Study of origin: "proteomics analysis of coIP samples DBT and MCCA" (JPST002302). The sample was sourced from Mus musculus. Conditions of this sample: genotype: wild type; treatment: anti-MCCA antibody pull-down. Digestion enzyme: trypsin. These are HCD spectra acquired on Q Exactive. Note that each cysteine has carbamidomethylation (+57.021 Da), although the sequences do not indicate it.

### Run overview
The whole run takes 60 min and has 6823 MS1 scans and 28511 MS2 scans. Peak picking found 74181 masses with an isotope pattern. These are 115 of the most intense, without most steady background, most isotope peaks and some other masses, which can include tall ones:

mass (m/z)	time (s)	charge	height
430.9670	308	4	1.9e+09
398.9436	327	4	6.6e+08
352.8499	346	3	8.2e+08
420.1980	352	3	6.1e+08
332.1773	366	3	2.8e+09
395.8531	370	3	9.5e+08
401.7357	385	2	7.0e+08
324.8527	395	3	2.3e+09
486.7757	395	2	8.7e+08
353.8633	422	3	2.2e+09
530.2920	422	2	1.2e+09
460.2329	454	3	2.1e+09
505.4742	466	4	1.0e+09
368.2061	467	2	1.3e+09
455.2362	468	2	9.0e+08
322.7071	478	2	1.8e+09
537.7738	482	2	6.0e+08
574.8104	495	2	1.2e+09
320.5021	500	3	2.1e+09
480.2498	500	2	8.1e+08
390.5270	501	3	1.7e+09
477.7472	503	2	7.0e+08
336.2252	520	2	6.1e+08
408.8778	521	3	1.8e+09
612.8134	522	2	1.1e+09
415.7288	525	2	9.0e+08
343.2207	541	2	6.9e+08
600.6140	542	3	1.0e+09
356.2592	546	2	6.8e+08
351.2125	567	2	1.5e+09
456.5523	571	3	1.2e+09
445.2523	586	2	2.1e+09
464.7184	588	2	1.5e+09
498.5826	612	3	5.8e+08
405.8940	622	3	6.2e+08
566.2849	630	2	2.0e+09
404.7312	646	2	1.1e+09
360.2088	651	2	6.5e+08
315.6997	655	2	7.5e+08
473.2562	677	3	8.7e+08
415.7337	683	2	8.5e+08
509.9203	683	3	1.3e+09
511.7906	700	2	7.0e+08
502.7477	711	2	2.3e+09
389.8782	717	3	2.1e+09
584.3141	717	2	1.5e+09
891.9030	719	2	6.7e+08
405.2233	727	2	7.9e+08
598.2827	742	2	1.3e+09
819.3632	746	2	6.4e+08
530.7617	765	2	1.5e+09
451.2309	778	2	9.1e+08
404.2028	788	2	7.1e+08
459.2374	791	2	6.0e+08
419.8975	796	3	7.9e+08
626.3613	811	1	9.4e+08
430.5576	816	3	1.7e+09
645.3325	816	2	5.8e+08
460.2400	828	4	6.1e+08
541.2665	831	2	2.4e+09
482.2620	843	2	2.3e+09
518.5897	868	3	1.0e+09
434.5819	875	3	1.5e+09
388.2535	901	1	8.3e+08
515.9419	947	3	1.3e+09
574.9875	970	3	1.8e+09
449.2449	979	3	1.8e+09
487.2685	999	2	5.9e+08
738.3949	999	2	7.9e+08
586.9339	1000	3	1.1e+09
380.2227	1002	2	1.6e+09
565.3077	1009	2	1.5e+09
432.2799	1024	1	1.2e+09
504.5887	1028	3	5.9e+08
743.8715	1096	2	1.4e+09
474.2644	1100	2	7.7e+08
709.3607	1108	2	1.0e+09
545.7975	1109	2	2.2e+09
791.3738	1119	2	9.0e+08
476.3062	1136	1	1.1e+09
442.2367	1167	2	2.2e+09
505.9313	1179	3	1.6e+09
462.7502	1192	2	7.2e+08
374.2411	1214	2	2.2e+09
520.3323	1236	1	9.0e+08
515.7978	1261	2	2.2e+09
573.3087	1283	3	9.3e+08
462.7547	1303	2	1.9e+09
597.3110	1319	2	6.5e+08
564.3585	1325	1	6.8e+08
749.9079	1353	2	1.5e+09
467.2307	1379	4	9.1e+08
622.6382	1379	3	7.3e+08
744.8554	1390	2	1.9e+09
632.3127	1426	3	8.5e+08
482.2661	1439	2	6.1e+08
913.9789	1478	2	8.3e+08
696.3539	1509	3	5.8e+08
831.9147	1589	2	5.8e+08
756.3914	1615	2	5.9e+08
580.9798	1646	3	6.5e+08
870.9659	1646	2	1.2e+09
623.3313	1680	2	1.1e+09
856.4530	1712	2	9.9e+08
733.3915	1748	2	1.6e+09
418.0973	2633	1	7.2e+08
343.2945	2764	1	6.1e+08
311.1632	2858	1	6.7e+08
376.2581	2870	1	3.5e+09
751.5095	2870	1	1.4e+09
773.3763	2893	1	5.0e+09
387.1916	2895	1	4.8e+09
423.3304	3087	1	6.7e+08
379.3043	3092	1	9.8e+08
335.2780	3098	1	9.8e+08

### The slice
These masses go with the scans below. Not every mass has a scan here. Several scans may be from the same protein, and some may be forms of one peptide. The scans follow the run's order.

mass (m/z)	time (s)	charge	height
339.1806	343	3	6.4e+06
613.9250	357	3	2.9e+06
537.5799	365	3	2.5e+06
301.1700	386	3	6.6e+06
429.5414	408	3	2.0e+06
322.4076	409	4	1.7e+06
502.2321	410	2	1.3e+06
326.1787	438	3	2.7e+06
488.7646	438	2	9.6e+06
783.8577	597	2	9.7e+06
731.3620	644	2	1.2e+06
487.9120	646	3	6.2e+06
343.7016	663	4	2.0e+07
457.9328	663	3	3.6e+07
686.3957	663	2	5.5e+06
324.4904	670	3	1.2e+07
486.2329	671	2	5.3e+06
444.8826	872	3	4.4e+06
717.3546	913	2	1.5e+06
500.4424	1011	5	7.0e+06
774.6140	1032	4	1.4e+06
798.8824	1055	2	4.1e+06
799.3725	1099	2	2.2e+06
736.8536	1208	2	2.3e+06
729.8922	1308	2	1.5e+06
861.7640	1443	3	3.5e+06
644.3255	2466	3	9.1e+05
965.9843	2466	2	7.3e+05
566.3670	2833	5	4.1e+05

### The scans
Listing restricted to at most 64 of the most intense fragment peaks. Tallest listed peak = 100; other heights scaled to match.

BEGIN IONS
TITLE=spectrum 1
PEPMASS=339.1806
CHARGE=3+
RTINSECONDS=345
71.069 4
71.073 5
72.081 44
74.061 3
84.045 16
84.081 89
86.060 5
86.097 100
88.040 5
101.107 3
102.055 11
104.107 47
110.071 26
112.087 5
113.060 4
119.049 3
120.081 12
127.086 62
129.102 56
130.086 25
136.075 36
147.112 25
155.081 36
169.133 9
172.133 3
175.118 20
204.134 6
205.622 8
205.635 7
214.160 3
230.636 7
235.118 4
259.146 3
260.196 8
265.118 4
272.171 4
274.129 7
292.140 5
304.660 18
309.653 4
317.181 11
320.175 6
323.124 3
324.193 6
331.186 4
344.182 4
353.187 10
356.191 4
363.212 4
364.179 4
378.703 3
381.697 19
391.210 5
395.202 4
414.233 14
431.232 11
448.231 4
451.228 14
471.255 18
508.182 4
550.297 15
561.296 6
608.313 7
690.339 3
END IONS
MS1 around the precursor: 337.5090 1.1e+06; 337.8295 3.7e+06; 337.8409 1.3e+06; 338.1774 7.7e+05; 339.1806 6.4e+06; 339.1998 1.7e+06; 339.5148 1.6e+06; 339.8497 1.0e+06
Peak assignments:
ion	m/z
y1 +K	147.112
y1++	74.061
y2 +G	204.134
y3 +P(+15.99)	317.181
y4 +P	414.233
y5 +G	471.255
y6 +H	608.313
y6++	304.660
y7++ +P	353.187
y8++ +G	381.697
y9++ +V	431.232
y10+++ +P	320.175
b2 +GP	155.081
y1-H2O	129.102
y1-NH3	130.086
a2	127.086
int GPH	292.140
int VGPH	391.210
immonium V	72.081
immonium K-NH3	84.081
immonium K	101.107
immonium H	110.071
Top candidate: GPVGPHGPP(+15.99)GK 75%

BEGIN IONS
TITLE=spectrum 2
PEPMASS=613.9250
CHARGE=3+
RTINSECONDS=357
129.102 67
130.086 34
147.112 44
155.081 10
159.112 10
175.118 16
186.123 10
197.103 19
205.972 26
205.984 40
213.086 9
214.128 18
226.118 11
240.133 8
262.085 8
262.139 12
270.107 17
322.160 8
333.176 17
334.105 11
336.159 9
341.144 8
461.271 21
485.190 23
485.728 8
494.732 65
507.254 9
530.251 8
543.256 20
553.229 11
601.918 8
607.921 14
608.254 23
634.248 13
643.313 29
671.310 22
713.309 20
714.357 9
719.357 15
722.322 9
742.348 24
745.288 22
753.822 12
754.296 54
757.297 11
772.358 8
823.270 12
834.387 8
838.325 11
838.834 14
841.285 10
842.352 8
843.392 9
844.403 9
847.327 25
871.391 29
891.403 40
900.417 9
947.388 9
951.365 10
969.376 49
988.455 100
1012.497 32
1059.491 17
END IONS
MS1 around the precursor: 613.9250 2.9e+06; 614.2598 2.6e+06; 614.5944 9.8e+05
Peak assignments:
ion	m/z
y1 +K	147.112
y4 +GKE	461.271
y6 +EE	719.357
y7 +D	834.387
y8 +G	891.403
y9 +P	988.455
y9++	494.732
y10 +A	1059.491
y10++	530.251
y14++	753.822
b6	634.248
b16++	847.327
y1-H2O	129.102
y1-NH3	130.086
y9-H2O++	485.728
b16-H2O++	838.325
a2	159.112
precursor-H2O+++	607.921
precursor-NH3+++	608.254
int APG	226.118
int PGD	270.107
int GEM(+15.99)	334.105
int APGD	341.144
b16-H2O++ 13C	838.834
Top candidate: VSM(+15.99)NGEM(+15.99)APGDEEGKEK 85%

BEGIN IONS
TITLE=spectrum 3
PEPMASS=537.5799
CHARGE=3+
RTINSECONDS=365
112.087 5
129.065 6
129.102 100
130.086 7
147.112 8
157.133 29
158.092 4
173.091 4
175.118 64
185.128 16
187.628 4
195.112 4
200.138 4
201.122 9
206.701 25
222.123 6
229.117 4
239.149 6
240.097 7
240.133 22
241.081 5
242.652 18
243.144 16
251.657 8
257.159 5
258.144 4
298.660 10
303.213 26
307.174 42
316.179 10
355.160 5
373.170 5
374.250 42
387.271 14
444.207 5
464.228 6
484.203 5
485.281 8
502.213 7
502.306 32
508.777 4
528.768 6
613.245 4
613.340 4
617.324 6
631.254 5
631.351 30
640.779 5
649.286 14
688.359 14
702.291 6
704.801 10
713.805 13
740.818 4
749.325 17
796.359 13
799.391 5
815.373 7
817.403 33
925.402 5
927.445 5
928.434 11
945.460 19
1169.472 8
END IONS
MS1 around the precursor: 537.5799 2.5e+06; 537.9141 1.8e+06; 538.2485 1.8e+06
Peak assignments:
ion	m/z
y1 +K	147.112
y5	649.286
y6 +F	796.359
y7 +E	925.402
y9 +DE	1169.472
y1-H2O	129.102
y1-NH3	130.086
Top candidate: VIDLDEEFSDNWK via the M+1 peak 85%

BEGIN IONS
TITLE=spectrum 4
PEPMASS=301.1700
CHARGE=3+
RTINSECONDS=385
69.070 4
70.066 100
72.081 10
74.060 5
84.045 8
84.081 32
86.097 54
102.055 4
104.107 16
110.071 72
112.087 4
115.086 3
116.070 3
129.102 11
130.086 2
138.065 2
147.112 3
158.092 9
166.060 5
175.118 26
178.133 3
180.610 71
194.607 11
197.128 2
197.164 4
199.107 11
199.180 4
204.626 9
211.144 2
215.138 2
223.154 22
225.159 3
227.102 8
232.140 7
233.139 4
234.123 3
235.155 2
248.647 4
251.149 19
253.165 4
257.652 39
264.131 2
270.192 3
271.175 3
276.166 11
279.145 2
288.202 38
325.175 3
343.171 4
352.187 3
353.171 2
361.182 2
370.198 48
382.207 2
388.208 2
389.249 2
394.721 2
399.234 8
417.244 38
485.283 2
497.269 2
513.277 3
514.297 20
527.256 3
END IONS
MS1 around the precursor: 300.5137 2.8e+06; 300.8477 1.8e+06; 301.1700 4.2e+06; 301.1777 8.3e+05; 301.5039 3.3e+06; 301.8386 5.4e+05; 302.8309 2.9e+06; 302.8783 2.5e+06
Peak assignments:
ion	m/z
y1 +R	175.118
y2 +L	288.202
y3 +E	417.244
y4 +P	514.297
y4++	257.652
b2 +HI	251.149
b3 +H	388.208
b3++	194.607
y1-NH3	158.092
y2-H2O	270.192
y2-NH3	271.175
y3-H2O	399.234
y4-NH3	497.269
y4-H2O++	248.647
b2-H2O	233.139
b3-H2O	370.198
a2	223.154
int PE-CO	199.107
int PE	227.102
immonium P	70.066
immonium E-H2O	84.045
immonium L/I	86.097
immonium E	102.055
immonium H	110.071
immonium R-NH3	112.087
Top candidate: HIHPELR 99%

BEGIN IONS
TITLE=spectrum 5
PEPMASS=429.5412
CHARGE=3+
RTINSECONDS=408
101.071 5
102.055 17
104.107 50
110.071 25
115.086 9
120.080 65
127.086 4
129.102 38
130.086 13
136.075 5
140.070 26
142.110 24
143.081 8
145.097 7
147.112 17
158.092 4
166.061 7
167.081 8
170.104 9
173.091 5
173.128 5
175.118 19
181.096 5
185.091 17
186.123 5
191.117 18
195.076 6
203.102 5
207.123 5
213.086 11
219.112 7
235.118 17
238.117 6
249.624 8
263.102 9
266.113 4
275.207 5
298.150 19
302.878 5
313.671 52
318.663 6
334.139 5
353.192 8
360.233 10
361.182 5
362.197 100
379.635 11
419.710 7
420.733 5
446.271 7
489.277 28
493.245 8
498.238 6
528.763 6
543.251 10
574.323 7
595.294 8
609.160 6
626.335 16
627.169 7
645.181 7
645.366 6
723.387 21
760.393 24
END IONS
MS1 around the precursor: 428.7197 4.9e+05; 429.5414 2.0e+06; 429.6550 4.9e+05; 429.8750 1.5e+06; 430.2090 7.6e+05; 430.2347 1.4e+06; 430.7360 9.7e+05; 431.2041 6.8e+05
Peak assignments:
ion	m/z
y1 +K	147.112
y3 +GR	360.233
y4 +E	489.277
y5 +H	626.335
y5++	313.671
y6 +P	723.387
y6++	362.197
y7++ +D	419.710
y8++ +F	493.245
y9++ +A	528.763
y1-H2O	129.102
y1-NH3	130.086
y6-H2O++	353.192
b2-H2O	213.086
a1	102.055
a2	203.102
int TA-CO	145.097
int TA	173.091
int AF-CO	191.117
int PH-CO	207.123
int AF	219.112
int PH	235.118
int FD	263.102
int AFD	334.139
immonium H	110.071
immonium F	120.080
Top candidate: ETAFDPHEGRK 99%

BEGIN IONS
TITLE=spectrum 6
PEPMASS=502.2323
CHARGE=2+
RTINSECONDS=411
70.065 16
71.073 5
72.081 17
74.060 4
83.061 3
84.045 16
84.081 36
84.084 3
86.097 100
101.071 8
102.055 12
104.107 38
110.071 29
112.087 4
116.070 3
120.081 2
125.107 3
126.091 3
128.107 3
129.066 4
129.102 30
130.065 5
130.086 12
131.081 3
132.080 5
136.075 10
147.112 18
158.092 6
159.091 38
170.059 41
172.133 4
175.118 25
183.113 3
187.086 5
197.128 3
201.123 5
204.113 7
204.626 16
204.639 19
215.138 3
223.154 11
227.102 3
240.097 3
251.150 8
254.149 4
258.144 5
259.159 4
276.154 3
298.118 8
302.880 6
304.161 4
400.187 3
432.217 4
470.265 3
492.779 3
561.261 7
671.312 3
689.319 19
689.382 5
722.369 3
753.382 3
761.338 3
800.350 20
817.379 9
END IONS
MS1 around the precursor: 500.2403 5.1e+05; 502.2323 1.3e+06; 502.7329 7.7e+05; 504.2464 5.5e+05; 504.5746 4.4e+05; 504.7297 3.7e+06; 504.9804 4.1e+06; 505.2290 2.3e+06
Peak assignments:
ion	m/z
y1 +R	175.118
y2 +E	304.161
y3 +Q	432.217
y4 +E	561.261
y5 +Q	689.319
y6 +Q	817.379
y1-NH3	158.092
y5-H2O	671.312
y6-NH3	800.350
y6-H2O++	400.187
b2-NH3	298.118
immonium E-H2O	84.045
immonium Q	101.071
immonium E	102.055
immonium R-NH3	112.087
immonium W	159.091
Top candidate: WQQEQER 99%

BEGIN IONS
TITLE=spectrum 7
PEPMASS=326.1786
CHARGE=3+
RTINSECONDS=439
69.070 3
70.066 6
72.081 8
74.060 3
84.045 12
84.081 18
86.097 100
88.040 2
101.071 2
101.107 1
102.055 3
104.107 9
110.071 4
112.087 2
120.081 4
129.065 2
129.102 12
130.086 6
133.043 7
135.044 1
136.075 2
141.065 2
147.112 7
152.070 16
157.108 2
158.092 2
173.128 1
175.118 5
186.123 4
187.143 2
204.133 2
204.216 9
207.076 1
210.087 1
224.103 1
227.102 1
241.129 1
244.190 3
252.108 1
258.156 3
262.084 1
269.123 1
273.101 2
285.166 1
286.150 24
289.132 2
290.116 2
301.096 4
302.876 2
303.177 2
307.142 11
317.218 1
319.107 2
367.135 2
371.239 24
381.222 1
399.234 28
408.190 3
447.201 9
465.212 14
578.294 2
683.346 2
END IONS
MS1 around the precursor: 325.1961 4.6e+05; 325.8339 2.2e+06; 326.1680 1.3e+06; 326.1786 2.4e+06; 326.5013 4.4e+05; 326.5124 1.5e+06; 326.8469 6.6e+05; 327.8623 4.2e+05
Peak assignments:
ion	m/z
y1 +K	147.112
y1++	74.060
y2 +C	307.142
y3 +T	408.190
y4 +G	465.212
y5 +L	578.294
b2 +RE	286.150
b3 +I	399.234
y1-H2O	129.102
y1-NH3	130.086
y2-H2O	289.132
y2-NH3	290.116
y4-H2O	447.201
y4-H2O++	224.103
b2-NH3	269.123
b3-H2O	381.222
a2	258.156
a3	371.239
int TC	262.084
int GTC-H2O	301.096
int GTC	319.107
immonium E-H2O	84.045
immonium K-NH3	84.081
immonium L/I	86.097
immonium K	101.107
immonium E	102.055
immonium R-NH3	112.087
immonium C(cam)	133.043
Top candidate: REILGTCK 99%

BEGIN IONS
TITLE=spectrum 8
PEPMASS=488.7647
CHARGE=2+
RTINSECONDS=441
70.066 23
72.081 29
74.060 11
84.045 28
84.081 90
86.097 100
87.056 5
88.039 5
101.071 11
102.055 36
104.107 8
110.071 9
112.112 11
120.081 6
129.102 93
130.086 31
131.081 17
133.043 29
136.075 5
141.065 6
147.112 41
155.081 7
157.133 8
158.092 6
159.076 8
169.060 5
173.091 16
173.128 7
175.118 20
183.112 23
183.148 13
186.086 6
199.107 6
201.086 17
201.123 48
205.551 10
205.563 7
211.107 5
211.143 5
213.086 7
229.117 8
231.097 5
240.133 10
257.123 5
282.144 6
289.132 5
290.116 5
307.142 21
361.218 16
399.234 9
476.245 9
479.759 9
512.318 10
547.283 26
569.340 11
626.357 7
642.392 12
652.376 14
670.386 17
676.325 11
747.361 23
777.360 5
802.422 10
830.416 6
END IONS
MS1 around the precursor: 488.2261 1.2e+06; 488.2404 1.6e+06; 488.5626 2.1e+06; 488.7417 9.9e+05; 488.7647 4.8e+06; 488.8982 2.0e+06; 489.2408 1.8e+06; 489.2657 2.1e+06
The same neutral mass as scan 7, in a different charge state and at about the same time. Shared peaks include scan 7's b3, y1 and y2.
Peak assignments:
ion	m/z
y1 +K	147.112
y2 +C	307.142
b3 +REI	399.234
b4 +L	512.318
b5 +G	569.340
b6 +T	670.386
b7 +C	830.416
y1-H2O	129.102
y1-NH3	130.086
y2-H2O	289.132
y2-NH3	290.116
b6-H2O	652.376
a6	642.392
a7	802.422
precursor-H2O++	479.759
immonium T	74.060
immonium E-H2O	84.045
immonium K-NH3	84.081
immonium L/I	86.097
immonium E	102.055
immonium C(cam)	133.043
Top candidate: REILGTCK 99%

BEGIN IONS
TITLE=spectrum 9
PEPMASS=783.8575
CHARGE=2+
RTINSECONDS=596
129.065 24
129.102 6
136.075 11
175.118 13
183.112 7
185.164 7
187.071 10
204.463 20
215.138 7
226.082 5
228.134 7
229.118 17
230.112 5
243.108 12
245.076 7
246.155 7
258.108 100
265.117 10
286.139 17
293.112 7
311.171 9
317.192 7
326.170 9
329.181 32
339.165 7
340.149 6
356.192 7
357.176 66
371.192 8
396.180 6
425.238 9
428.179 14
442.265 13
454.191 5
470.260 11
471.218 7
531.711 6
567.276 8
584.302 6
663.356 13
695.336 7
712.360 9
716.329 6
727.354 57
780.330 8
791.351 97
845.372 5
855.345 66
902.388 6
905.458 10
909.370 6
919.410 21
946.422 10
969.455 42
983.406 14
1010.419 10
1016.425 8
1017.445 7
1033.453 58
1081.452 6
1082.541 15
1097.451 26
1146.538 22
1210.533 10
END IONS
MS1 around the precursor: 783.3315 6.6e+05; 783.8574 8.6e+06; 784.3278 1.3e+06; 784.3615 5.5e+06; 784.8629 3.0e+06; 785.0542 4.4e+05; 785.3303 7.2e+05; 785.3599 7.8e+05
Peak assignments:
ion	m/z
y1 +R	175.118
y2 +A	246.155
y3 +A	317.192
y7	855.345
y7++	428.179
y8 +Q	983.406
y9 +N	1097.451
y10 +I	1210.533
b2 +AG	129.065
b3 +E	258.108
b4 +V	357.176
b5 +I	470.260
b6 +N	584.302
b7 +Q	712.360
y7-CH4SO	791.351
y7-CH4SO++	396.180
y8-CH4SO	919.410
y9-CH4SO	1033.453
y10-CH4SO	1146.538
b4-H2O	339.165
b6-NH3	567.276
b7-NH3	695.336
a3	230.112
a4	329.181
a5	442.265
int GEV	286.139
int INQ	356.192
Top candidate: AGEVINQPM(+15.99)M(+31.99)MAAR 35%; alternatively AGEVINQPM(+15.99)MM(+31.99)AAR 35%; alternatively AGEVINQPMM(+31.99)M(+15.99)AAR 15%

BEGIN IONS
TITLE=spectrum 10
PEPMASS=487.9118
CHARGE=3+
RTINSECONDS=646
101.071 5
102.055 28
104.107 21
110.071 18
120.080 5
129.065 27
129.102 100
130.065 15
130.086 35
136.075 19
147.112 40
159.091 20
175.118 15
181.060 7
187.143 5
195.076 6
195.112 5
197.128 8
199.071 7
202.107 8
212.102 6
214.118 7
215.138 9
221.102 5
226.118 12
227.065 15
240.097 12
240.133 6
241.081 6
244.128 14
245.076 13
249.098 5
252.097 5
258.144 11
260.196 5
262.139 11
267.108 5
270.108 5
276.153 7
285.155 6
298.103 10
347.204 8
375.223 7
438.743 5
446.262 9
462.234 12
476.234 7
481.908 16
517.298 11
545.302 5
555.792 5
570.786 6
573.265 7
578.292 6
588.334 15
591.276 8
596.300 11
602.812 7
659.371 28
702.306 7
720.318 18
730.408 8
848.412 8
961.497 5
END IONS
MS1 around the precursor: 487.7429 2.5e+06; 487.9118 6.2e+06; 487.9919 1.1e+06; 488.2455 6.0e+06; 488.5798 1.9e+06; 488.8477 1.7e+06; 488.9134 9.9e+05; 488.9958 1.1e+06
Peak assignments:
ion	m/z
y1 +K	147.112
y2 +E	276.153
y3 +W	462.234
y4 +E	591.276
y5 +E	720.318
y6 +K	848.412
y7 +L	961.497
y8++ +K	545.302
y9++ +D	602.812
y1-H2O	129.102
y1-NH3	130.086
y2-H2O	258.144
y4-H2O	573.265
y5-H2O	702.306
b2-H2O	240.097
b2-NH3	241.081
b5-H2O	596.300
a1	102.055
precursor-H2O+++	481.908
immonium Q	101.071
immonium W	159.091
Top candidate: EQDKLKEEWEK 99%

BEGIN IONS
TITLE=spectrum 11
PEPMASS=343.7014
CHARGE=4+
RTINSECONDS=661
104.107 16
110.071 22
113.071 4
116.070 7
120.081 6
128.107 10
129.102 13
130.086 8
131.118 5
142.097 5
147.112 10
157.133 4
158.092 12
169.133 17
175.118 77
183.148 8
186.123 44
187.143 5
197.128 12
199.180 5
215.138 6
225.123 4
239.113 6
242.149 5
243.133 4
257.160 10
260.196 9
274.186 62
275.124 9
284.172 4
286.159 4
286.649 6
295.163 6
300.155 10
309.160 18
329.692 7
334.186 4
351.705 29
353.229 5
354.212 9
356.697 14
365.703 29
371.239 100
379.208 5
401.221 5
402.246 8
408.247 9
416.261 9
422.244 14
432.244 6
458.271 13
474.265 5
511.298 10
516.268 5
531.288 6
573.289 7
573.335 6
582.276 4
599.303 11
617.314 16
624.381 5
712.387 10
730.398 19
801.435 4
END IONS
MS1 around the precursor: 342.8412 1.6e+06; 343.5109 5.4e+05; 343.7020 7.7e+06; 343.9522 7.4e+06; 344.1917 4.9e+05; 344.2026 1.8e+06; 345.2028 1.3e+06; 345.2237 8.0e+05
Peak assignments:
ion	m/z
y1 +R	175.118
y2 +V	274.186
y3 +P	371.239
y3++	186.123
y4 +S	458.271
b2 +IQ	242.149
b3 +H	379.208
b4 +H	516.268
b5 +T	617.314
b5++	309.160
b6 +L	730.398
b6++	365.703
b7++ +L	422.244
y1-NH3	158.092
y2-NH3	257.160
y3-H2O	353.229
y3-NH3	354.212
y5-H2O	511.298
y6-H2O	624.381
b2-NH3	225.123
b5-H2O	599.303
b5-H2O++	300.155
b6-H2O	712.387
b6-H2O++	356.697
int PV-CO	169.133
int TL-CO	187.143
int PV	197.128
int TL	215.138
int HT	239.113
int HH	275.124
immonium H	110.071
Top candidate: IQHHTLLASPVR 99%

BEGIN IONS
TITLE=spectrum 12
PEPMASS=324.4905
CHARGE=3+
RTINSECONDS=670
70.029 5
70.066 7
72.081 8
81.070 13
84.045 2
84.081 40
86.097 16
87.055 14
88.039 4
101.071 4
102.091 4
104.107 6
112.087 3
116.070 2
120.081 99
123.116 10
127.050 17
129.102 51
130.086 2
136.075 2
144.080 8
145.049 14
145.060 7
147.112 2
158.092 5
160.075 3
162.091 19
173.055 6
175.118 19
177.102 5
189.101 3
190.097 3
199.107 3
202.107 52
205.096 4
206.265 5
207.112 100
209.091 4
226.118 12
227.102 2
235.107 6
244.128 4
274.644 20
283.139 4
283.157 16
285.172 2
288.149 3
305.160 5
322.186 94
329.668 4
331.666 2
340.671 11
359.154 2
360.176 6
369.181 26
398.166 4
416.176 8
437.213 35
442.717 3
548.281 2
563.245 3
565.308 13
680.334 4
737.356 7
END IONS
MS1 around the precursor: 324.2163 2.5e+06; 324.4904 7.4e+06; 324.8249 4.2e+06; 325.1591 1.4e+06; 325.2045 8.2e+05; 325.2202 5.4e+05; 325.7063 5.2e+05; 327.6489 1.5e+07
Peak assignments:
ion	m/z
y1 +R	175.118
y2 +F	322.186
y3 +D	437.213
y4 +K	565.308
y4++	283.157
y5 +D	680.334
y5++	340.671
y6 +G	737.356
y6++	369.181
y7++ +F	442.717
b2 +SF	235.107
y1-NH3	158.092
y2-NH3	305.160
y4-NH3	548.281
y4-NH3++	274.644
y5-H2O++	331.666
y6-H2O++	360.176
a2	207.112
int GD-CO	145.060
int GD	173.055
int FG-CO	177.102
int FG	205.096
int DK	244.128
int DKD	359.154
int GDKD	416.176
immonium K-NH3	84.081
immonium D	88.039
immonium R-NH3	112.087
immonium F	120.081
Top candidate: SFGDKDFR 99%

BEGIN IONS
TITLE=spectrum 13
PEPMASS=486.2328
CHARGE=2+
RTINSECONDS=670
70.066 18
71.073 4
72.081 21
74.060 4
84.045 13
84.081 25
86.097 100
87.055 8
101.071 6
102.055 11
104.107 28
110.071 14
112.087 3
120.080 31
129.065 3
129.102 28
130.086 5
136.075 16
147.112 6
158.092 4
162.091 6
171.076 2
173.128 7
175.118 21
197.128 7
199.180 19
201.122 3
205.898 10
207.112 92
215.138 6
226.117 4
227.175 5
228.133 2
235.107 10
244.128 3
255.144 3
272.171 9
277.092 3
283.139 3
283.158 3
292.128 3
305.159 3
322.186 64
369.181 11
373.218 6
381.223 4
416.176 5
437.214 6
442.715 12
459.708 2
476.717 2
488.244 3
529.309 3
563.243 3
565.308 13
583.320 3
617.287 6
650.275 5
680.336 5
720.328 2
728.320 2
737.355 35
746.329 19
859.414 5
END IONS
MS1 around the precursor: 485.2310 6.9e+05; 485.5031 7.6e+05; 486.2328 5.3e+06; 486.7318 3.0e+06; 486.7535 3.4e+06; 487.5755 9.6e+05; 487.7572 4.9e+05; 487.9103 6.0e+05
The same neutral mass as scan 12, at another charge and at about the same time. Recurring here: scan 12's y2, y3, y4, y4++, y5, y6, y6++ and y7++.
Peak assignments:
ion	m/z
y1 +R	175.118
y2 +F	322.186
y3 +D	437.214
y4 +K	565.308
y4++	283.158
y5 +D	680.336
y6 +G	737.355
y6++	369.181
y7++ +F	442.715
b2 +SF	235.107
b3 +G	292.128
b6 +DKD	650.275
y1-NH3	158.092
y2-NH3	305.159
y6-NH3	720.328
a2	207.112
int DK	244.128
int GDKD	416.176
immonium K-NH3	84.081
immonium R-NH3	112.087
immonium F	120.080
Top candidate: SFGDKDFR 99%

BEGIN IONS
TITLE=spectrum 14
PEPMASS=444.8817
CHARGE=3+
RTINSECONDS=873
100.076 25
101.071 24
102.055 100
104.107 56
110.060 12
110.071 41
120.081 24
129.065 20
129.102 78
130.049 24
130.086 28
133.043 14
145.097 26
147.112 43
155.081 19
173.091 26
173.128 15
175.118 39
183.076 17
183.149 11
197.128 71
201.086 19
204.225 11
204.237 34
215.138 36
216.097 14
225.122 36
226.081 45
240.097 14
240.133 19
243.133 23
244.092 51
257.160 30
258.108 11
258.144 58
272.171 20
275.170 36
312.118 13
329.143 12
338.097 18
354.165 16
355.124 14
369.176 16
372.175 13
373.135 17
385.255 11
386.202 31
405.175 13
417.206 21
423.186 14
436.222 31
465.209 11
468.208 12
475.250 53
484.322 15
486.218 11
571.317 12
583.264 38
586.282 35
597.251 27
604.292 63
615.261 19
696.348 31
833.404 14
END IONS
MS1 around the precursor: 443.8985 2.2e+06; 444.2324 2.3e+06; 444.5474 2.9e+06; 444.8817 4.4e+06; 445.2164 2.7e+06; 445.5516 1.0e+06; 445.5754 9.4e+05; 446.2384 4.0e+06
Peak assignments:
ion	m/z
y1 +R	175.118
y4 +FTC	583.264
y5 +L	696.348
y6 +H	833.404
y6++	417.206
b2 +AT	173.091
b2-H2O	155.081
a2	145.097
immonium E	102.055
immonium H	110.071
immonium F	120.081
immonium C(cam)	133.043
Top candidate: ATPTEHLFTCR 90%

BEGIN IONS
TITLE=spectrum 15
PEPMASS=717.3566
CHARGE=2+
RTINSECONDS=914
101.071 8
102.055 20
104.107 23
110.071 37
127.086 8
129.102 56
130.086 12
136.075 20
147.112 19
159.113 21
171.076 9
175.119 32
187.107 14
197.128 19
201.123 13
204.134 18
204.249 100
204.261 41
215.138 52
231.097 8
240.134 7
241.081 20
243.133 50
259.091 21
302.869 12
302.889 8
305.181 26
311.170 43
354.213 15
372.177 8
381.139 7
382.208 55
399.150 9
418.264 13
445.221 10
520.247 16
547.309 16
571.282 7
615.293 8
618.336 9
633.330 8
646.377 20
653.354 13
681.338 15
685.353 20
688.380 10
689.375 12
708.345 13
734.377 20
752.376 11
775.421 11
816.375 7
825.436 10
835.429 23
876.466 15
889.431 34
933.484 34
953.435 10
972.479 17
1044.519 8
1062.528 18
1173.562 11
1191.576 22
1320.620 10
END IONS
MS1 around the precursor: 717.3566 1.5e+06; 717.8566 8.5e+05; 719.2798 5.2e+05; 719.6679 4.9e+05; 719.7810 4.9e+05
Peak assignments:
ion	m/z
y1 +K	147.112
y2 +G	204.134
y3 +T	305.181
y4 +L	418.264
y5 +E	547.309
y6 +V	646.377
y7 +E	775.421
y8 +T	876.466
y9 +G	933.484
y10 +E	1062.528
y11 +E	1191.576
y12 +Q(+0.98)	1320.620
b2 +IQ(+0.98)	243.133
b3 +E	372.177
y1-H2O	129.102
y1-NH3	130.086
y2-NH3	187.107
y10-H2O	1044.519
y11-H2O	1173.562
a2	215.138
precursor-H2O++	708.345
immonium E	102.055
Top candidate: IQ(+0.98)EEGTEVELTGK 99%

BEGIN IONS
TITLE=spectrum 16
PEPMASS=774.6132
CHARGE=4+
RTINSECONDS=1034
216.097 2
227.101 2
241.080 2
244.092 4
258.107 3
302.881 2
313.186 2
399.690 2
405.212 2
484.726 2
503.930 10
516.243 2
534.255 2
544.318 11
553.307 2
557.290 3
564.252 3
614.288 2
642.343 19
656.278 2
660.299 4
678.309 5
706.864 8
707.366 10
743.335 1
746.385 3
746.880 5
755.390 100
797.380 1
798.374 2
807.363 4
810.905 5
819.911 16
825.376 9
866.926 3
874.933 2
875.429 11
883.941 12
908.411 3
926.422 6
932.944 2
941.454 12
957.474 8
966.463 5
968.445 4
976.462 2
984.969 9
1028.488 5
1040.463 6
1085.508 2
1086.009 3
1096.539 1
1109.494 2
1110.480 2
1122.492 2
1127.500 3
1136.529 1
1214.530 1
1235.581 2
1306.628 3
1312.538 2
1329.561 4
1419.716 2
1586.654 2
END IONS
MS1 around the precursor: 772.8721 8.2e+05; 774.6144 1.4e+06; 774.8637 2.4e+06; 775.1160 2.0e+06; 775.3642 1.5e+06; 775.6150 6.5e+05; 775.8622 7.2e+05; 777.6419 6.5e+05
Peak assignments:
ion	m/z
y5	544.318
y10	957.474
y11++ +R	557.290
y13++ +GL	642.343
y14++ +E	706.864
y15++ +P	755.390
y15+++	503.930
y16++ +E	819.911
y17++ +Q	883.941
y18++ +D	941.454
y19++ +S	984.969
y20++ +S	1028.488
y21++ +N	1085.508
b3 +KFE	405.212
b4 +E	534.255
b6 +GS	678.309
b7 +F	825.376
b8 +T	926.422
b9 +N	1040.463
b10 +S	1127.500
b10++	564.252
b11 +S	1214.530
b12 +D	1329.561
b14 +QE	1586.654
y11-NH3	1096.539
y15-H2O++	746.385
y15-NH3++	746.880
y16-H2O++	810.905
y17-H2O++	874.933
y17-NH3++	875.429
y18-NH3++	932.944
y19-NH3++	976.462
b4-H2O	516.243
b6-H2O	660.299
b7-H2O	807.363
b8-H2O	908.411
b10-H2O	1109.494
b10-NH3	1110.480
b12-NH3	1312.538
b12-H2O++	656.278
a7	797.380
int TN	216.097
int EP	227.101
int DQ	244.092
int QE	258.107
int PEGLR	553.307
y14++ 13C	707.366
y21++ 13C	1086.009
Top candidate: KFEEGSFTNSSDQEPEGLRPSGGDVQAAR 99%

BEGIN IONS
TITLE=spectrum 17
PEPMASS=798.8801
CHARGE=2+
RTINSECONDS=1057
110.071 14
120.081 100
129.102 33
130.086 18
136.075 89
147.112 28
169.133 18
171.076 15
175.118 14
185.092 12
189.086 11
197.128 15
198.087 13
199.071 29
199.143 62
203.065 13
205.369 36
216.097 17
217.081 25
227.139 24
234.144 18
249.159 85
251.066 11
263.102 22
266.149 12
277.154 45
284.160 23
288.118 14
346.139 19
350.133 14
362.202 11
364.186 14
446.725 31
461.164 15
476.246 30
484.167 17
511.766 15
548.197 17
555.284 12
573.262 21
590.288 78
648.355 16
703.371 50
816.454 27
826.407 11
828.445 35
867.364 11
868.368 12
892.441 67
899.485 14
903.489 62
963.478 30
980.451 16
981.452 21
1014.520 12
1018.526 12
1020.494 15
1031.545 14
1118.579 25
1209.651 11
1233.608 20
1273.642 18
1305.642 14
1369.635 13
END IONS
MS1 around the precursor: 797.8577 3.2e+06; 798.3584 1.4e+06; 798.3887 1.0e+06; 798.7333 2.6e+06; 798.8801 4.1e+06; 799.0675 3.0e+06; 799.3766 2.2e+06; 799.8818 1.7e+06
Peak assignments:
ion	m/z
y1 +K	147.112
y2 +S	234.144
y3 +Q	362.202
y4 +N	476.246
y5 +N	590.288
y6 +I	703.371
y7 +L	816.454
y8 +S	903.489
y9 +Q	1031.545
y10 +S	1118.579
y11 +D	1233.608
b2 +ES	217.081
y1-H2O	129.102
y1-NH3	130.086
y5-NH3	573.262
y9-NH3	1014.520
b2-H2O	199.071
b3-H2O	346.139
b4-H2O	461.164
b5-H2O	548.197
a2	189.086
int SFD	350.133
immonium F	120.081
Top candidate: ESFDSQSLINNQSK 99%
Likely also present: YLSPVSAEGAQGGTIAPM(+15.99)TGTIEK/3 at m/z 798.73, with b2 277.154, b3 364.186, y6 648.355, y8 892.441, y9 963.478

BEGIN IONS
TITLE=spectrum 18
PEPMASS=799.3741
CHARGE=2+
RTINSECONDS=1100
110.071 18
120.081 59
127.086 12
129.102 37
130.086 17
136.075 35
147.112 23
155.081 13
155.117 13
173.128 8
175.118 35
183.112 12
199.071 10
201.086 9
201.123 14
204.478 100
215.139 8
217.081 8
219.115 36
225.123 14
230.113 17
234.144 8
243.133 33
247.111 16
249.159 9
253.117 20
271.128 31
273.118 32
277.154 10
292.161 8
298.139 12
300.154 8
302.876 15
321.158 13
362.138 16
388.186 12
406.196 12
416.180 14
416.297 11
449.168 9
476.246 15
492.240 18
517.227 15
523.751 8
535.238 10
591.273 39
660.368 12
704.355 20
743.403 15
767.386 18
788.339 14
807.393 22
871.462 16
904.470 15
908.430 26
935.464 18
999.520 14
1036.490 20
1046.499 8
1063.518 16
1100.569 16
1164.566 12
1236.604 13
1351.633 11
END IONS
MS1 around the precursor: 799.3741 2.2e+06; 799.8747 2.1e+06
Relative to scan 17, the neutral mass is about 0.99 Da heavier. Recurring here: scan 17's b2, y1, y2 and y4. Shifted by that mass: that scan's y5 to 591.273, y6 to 704.355, y8 to 904.470.
Peak assignments:
ion	m/z
y1 +K	147.112
y2 +S	234.144
y4 +NQ	476.246
y5 +N(+0.98)	591.273
y6 +I	704.355
y8 +SL	904.470
b2 +ES	217.081
y1-H2O	129.102
y1-NH3	130.086
b2-H2O	199.071
immonium F	120.081
Top candidate: ESFDSQSLIN(+0.98)NQSK 95%

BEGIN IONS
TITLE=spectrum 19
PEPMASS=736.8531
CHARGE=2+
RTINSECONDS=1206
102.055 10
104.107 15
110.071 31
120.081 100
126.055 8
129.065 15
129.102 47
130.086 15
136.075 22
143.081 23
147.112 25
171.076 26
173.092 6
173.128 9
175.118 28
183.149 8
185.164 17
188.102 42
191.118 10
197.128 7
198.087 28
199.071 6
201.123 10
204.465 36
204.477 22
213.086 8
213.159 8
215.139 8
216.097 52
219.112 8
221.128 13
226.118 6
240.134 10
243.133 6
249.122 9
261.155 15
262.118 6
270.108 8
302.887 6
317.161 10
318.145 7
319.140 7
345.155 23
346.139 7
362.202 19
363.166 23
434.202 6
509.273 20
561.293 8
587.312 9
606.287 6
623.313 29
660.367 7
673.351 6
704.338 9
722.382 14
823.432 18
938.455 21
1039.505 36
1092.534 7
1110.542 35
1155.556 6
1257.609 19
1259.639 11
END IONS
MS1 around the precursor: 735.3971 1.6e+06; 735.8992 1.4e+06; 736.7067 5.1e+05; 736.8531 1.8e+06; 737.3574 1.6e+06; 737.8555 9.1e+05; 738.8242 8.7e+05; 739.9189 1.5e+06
Peak assignments:
ion	m/z
y1 +K	147.112
y2 +N	261.155
y3 +T	362.202
y4 +F	509.273
y5 +N	623.313
y6 +V	722.382
y7 +T	823.432
y8 +D	938.455
y9 +T	1039.505
y10 +A	1110.542
y11 +F	1257.609
b2 +NT	216.097
b3 +F	363.166
b4 +A	434.202
y1-H2O	129.102
y1-NH3	130.086
y5-NH3	606.287
y10-H2O	1092.534
b2-H2O	198.087
b2-NH3	199.071
b3-H2O	345.155
b3-NH3	346.139
a2	188.102
int AT	173.092
int TV-CO	173.128
int FA-CO	191.118
int TV	201.123
int FA	219.112
int TF-CO	221.128
int TF	249.122
int NF	262.118
immonium F	120.081
Top candidate: NTFATDTVNFTNK 99%

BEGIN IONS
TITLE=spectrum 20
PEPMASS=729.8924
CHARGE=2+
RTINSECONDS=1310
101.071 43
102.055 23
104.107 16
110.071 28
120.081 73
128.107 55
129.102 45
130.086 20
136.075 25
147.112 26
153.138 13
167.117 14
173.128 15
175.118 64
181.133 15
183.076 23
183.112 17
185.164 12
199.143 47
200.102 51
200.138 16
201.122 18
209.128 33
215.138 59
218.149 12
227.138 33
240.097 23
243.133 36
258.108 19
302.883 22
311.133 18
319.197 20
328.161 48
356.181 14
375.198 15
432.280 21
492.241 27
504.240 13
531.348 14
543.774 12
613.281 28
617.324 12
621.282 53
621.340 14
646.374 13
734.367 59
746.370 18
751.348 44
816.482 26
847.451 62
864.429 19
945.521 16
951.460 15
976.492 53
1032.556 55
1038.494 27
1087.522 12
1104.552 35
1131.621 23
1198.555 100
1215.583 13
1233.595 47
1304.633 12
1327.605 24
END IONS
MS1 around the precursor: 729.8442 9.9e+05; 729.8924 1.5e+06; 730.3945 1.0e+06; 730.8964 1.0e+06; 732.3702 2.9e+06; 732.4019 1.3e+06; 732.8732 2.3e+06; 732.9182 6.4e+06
Peak assignments:
ion	m/z
y1 +K	147.112
y2 +A	218.149
y3 +T	319.197
y4 +L	432.280
y5 +V	531.348
y6 +D	646.374
y8 +GL	816.482
y9 +Q(+0.98)	945.521
y10 +S	1032.556
y11 +V	1131.621
b2 +AQ	200.102
b3 +Q	328.161
y1-H2O	129.102
y1-NH3	130.086
y2-H2O	200.138
y2-NH3	201.122
y12-H2O++	621.340
b2-NH3	183.076
b3-NH3	311.133
immonium Q	101.071
Top candidate: AQQVSQ(+0.98)GLDVLTAK 99%

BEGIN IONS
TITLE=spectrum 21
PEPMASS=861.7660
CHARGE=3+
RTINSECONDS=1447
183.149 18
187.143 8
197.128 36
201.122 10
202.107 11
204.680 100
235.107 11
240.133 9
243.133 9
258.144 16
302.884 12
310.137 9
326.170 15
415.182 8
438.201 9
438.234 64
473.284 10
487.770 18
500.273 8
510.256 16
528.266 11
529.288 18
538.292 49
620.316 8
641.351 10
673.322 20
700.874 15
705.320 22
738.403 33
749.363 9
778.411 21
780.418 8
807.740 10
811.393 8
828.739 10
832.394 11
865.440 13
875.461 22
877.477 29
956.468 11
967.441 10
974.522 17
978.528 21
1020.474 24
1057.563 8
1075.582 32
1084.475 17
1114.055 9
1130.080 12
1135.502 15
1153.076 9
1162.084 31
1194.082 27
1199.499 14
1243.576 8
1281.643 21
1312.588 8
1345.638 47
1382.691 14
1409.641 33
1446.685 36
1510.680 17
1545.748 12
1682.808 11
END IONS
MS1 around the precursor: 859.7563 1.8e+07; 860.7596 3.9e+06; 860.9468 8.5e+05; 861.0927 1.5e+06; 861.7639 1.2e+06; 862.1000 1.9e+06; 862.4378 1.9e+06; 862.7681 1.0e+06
Peak assignments:
ion	m/z
y4	473.284
y5 +M(+15.99)	620.316
y6 +E	749.363
y9 +STM(+15.99)	1084.475
y10 +D	1199.499
y11 +L	1312.588
y12 +P	1409.641
y12++	705.320
y13 +T	1510.680
y21++	1194.082
y22+++ +P	828.739
b2 +VP	197.128
b9	974.522
b9++	487.770
y7-CH4SO	832.394
y9-CH4SO	1020.474
y10-CH4SO	1135.502
y12-CH4SO	1345.638
y12-CH4SO++	673.322
y13-CH4SO	1446.685
y14-CH4SO	1545.748
y15-CH4SO	1682.808
y21-CH4SO++	1162.084
Top candidate: VPPTESIIHVTPLDSTM(+15.99)EM(+15.99)GQLR 90%

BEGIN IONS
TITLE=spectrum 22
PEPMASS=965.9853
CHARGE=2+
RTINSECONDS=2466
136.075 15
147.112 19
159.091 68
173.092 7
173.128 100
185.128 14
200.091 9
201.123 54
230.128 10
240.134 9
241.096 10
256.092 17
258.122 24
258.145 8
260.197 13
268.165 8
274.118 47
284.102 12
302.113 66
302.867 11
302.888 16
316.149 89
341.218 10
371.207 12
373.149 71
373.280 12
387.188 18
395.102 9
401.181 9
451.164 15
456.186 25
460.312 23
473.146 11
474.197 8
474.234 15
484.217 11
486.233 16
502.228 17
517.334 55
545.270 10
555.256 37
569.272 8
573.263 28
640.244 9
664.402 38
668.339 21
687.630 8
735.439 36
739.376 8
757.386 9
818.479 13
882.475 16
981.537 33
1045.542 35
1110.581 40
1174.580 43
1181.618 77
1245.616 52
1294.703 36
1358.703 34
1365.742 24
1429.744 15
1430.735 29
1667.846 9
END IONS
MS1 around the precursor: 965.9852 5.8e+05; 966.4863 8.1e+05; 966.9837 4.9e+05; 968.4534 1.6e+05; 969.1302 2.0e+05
Peak assignments:
ion	m/z
y1 +K	147.112
y2 +L	260.197
y3 +L	373.280
y4 +S	460.312
y5 +G	517.334
y6 +F	664.402
y7 +A	735.439
y8 +M(+15.99)	882.475
y9 +Y	1045.542
y10 +E	1174.580
y11 +A	1245.616
y12 +L	1358.703
y13 +A	1429.744
b2 +TV	201.123
b3 +D	316.149
b4 +W	502.228
b5 +A	573.263
b7 +LA	757.386
y8-CH4SO	818.479
y9-CH4SO	981.537
y10-CH4SO	1110.581
y11-CH4SO	1181.618
y12-CH4SO	1294.703
y13-CH4SO	1365.742
b4-H2O	484.217
b5-H2O	555.256
b6-H2O	668.339
b7-H2O	739.376
a2	173.128
a4	474.234
a5	545.270
int AL	185.128
int WA-CO	230.128
int GSL-H2O	240.134
int WA	258.122
int GSL	258.145
int DW-CO	274.118
int DW	302.113
int WAL	371.207
int DWA	373.149
int VDW	401.181
int DWAL	486.233
immonium Y	136.075
immonium W	159.091
Top candidate: TVDWALAEYM(+15.99)AFGSLLK 99%

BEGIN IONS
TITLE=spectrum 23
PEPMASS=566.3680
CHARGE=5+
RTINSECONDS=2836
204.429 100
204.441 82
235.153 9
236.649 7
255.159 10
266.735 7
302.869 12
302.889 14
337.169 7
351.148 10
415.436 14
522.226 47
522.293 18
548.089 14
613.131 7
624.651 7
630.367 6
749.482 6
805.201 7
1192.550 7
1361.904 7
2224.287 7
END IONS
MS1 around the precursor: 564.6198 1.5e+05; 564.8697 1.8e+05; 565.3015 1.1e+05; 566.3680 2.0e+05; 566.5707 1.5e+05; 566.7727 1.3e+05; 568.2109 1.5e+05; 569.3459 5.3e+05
Peak assignments: none
Top candidate: none found

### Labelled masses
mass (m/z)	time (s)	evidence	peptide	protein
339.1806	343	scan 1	GPVGPHGPP(+15.99)GK (uncertain)	Col3a1, if the peptide is right
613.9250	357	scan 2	VSM(+15.99)NGEM(+15.99)APGDEEGKEK	Limch1
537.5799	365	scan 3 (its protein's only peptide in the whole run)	VIDLDEEFSDNWK via the M+1 peak	Dsg1a (or a close relative) (rests on one peptide)
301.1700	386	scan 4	HIHPELR	Xirp1 (or a close relative)
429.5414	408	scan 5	ETAFDPHEGRK	Ppp1r3a
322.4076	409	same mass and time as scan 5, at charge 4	ETAFDPHEGRK	Ppp1r3a
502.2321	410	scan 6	WQQEQER	Limch1
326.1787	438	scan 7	REILGTCK	Vcl
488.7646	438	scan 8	REILGTCK	Vcl
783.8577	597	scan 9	AGEVINQPM(+15.99)M(+31.99)MAAR (site uncertain)	Vcl
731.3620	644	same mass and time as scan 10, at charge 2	EQDKLKEEWEK	Limch1
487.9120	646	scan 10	EQDKLKEEWEK	Limch1
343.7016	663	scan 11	IQHHTLLASPVR	A2M of Bos taurus, a contaminant
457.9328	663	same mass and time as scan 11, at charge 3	IQHHTLLASPVR	A2M of Bos taurus, a contaminant
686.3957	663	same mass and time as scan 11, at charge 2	IQHHTLLASPVR	A2M of Bos taurus, a contaminant
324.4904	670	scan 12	SFGDKDFR	Limch1
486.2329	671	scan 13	SFGDKDFR	Limch1
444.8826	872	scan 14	ATPTEHLFTCR	Ppp1r3a
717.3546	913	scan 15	IQ(+0.98)EEGTEVELTGK	A2M of Bos taurus, a contaminant
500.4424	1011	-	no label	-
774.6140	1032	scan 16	KFEEGSFTNSSDQEPEGLRPSGGDVQAAR	Xirp1
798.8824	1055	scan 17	ESFDSQSLINNQSK	Sorbs2
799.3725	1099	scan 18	ESFDSQSLIN(+0.98)NQSK	Sorbs2
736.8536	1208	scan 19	NTFATDTVNFTNK	Ppp1r3a
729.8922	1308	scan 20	AQQVSQ(+0.98)GLDVLTAK	Vcl
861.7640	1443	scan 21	VPPTESIIHVTPLDSTM(+15.99)EM(+15.99)GQLR	Xirp1
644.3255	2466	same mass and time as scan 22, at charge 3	TVDWALAEYM(+15.99)AFGSLLK	Ogdh
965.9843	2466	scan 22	TVDWALAEYM(+15.99)AFGSLLK	Ogdh
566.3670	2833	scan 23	no label	-

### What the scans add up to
- Scans 2, 6, 10, 12 and 13: 4 peptides of LIM and calponin homology domains-containing protein 1 (Limch1, Q3UH68). These scans cover residues 38-45, 560-576, 780-786 and 795-805 of its 1057 residues.
- Scans 4, 16 and 21: 3 peptides of Xin actin-binding repeat-containing protein 1 (Xirp1, O70373). These scans cover residues 60-66, 129-157 and 968-990 of its 1129 residues. 1 of the peptides could also come from a close relative.
- Scans 5, 14 and 19: 3 peptides of Protein phosphatase 1 regulatory subunit 3A (Ppp1r3a, Q99MR9). These scans cover residues 337-349, 673-683 and 747-757 of its 1089 residues.
- Scans 7, 8, 9 and 20: 3 peptides of Vinculin (Vcl, Q64727). These scans cover residues 319-326, 353-366 and 890-903 of its 1066 residues.
- Scans 11 and 15: 2 peptides of Alpha-2-macroglobulin (A2M, Q7SIH1, Bos taurus), a common contaminant. These scans cover residues 326-338 and 699-710 of its 1510 residues.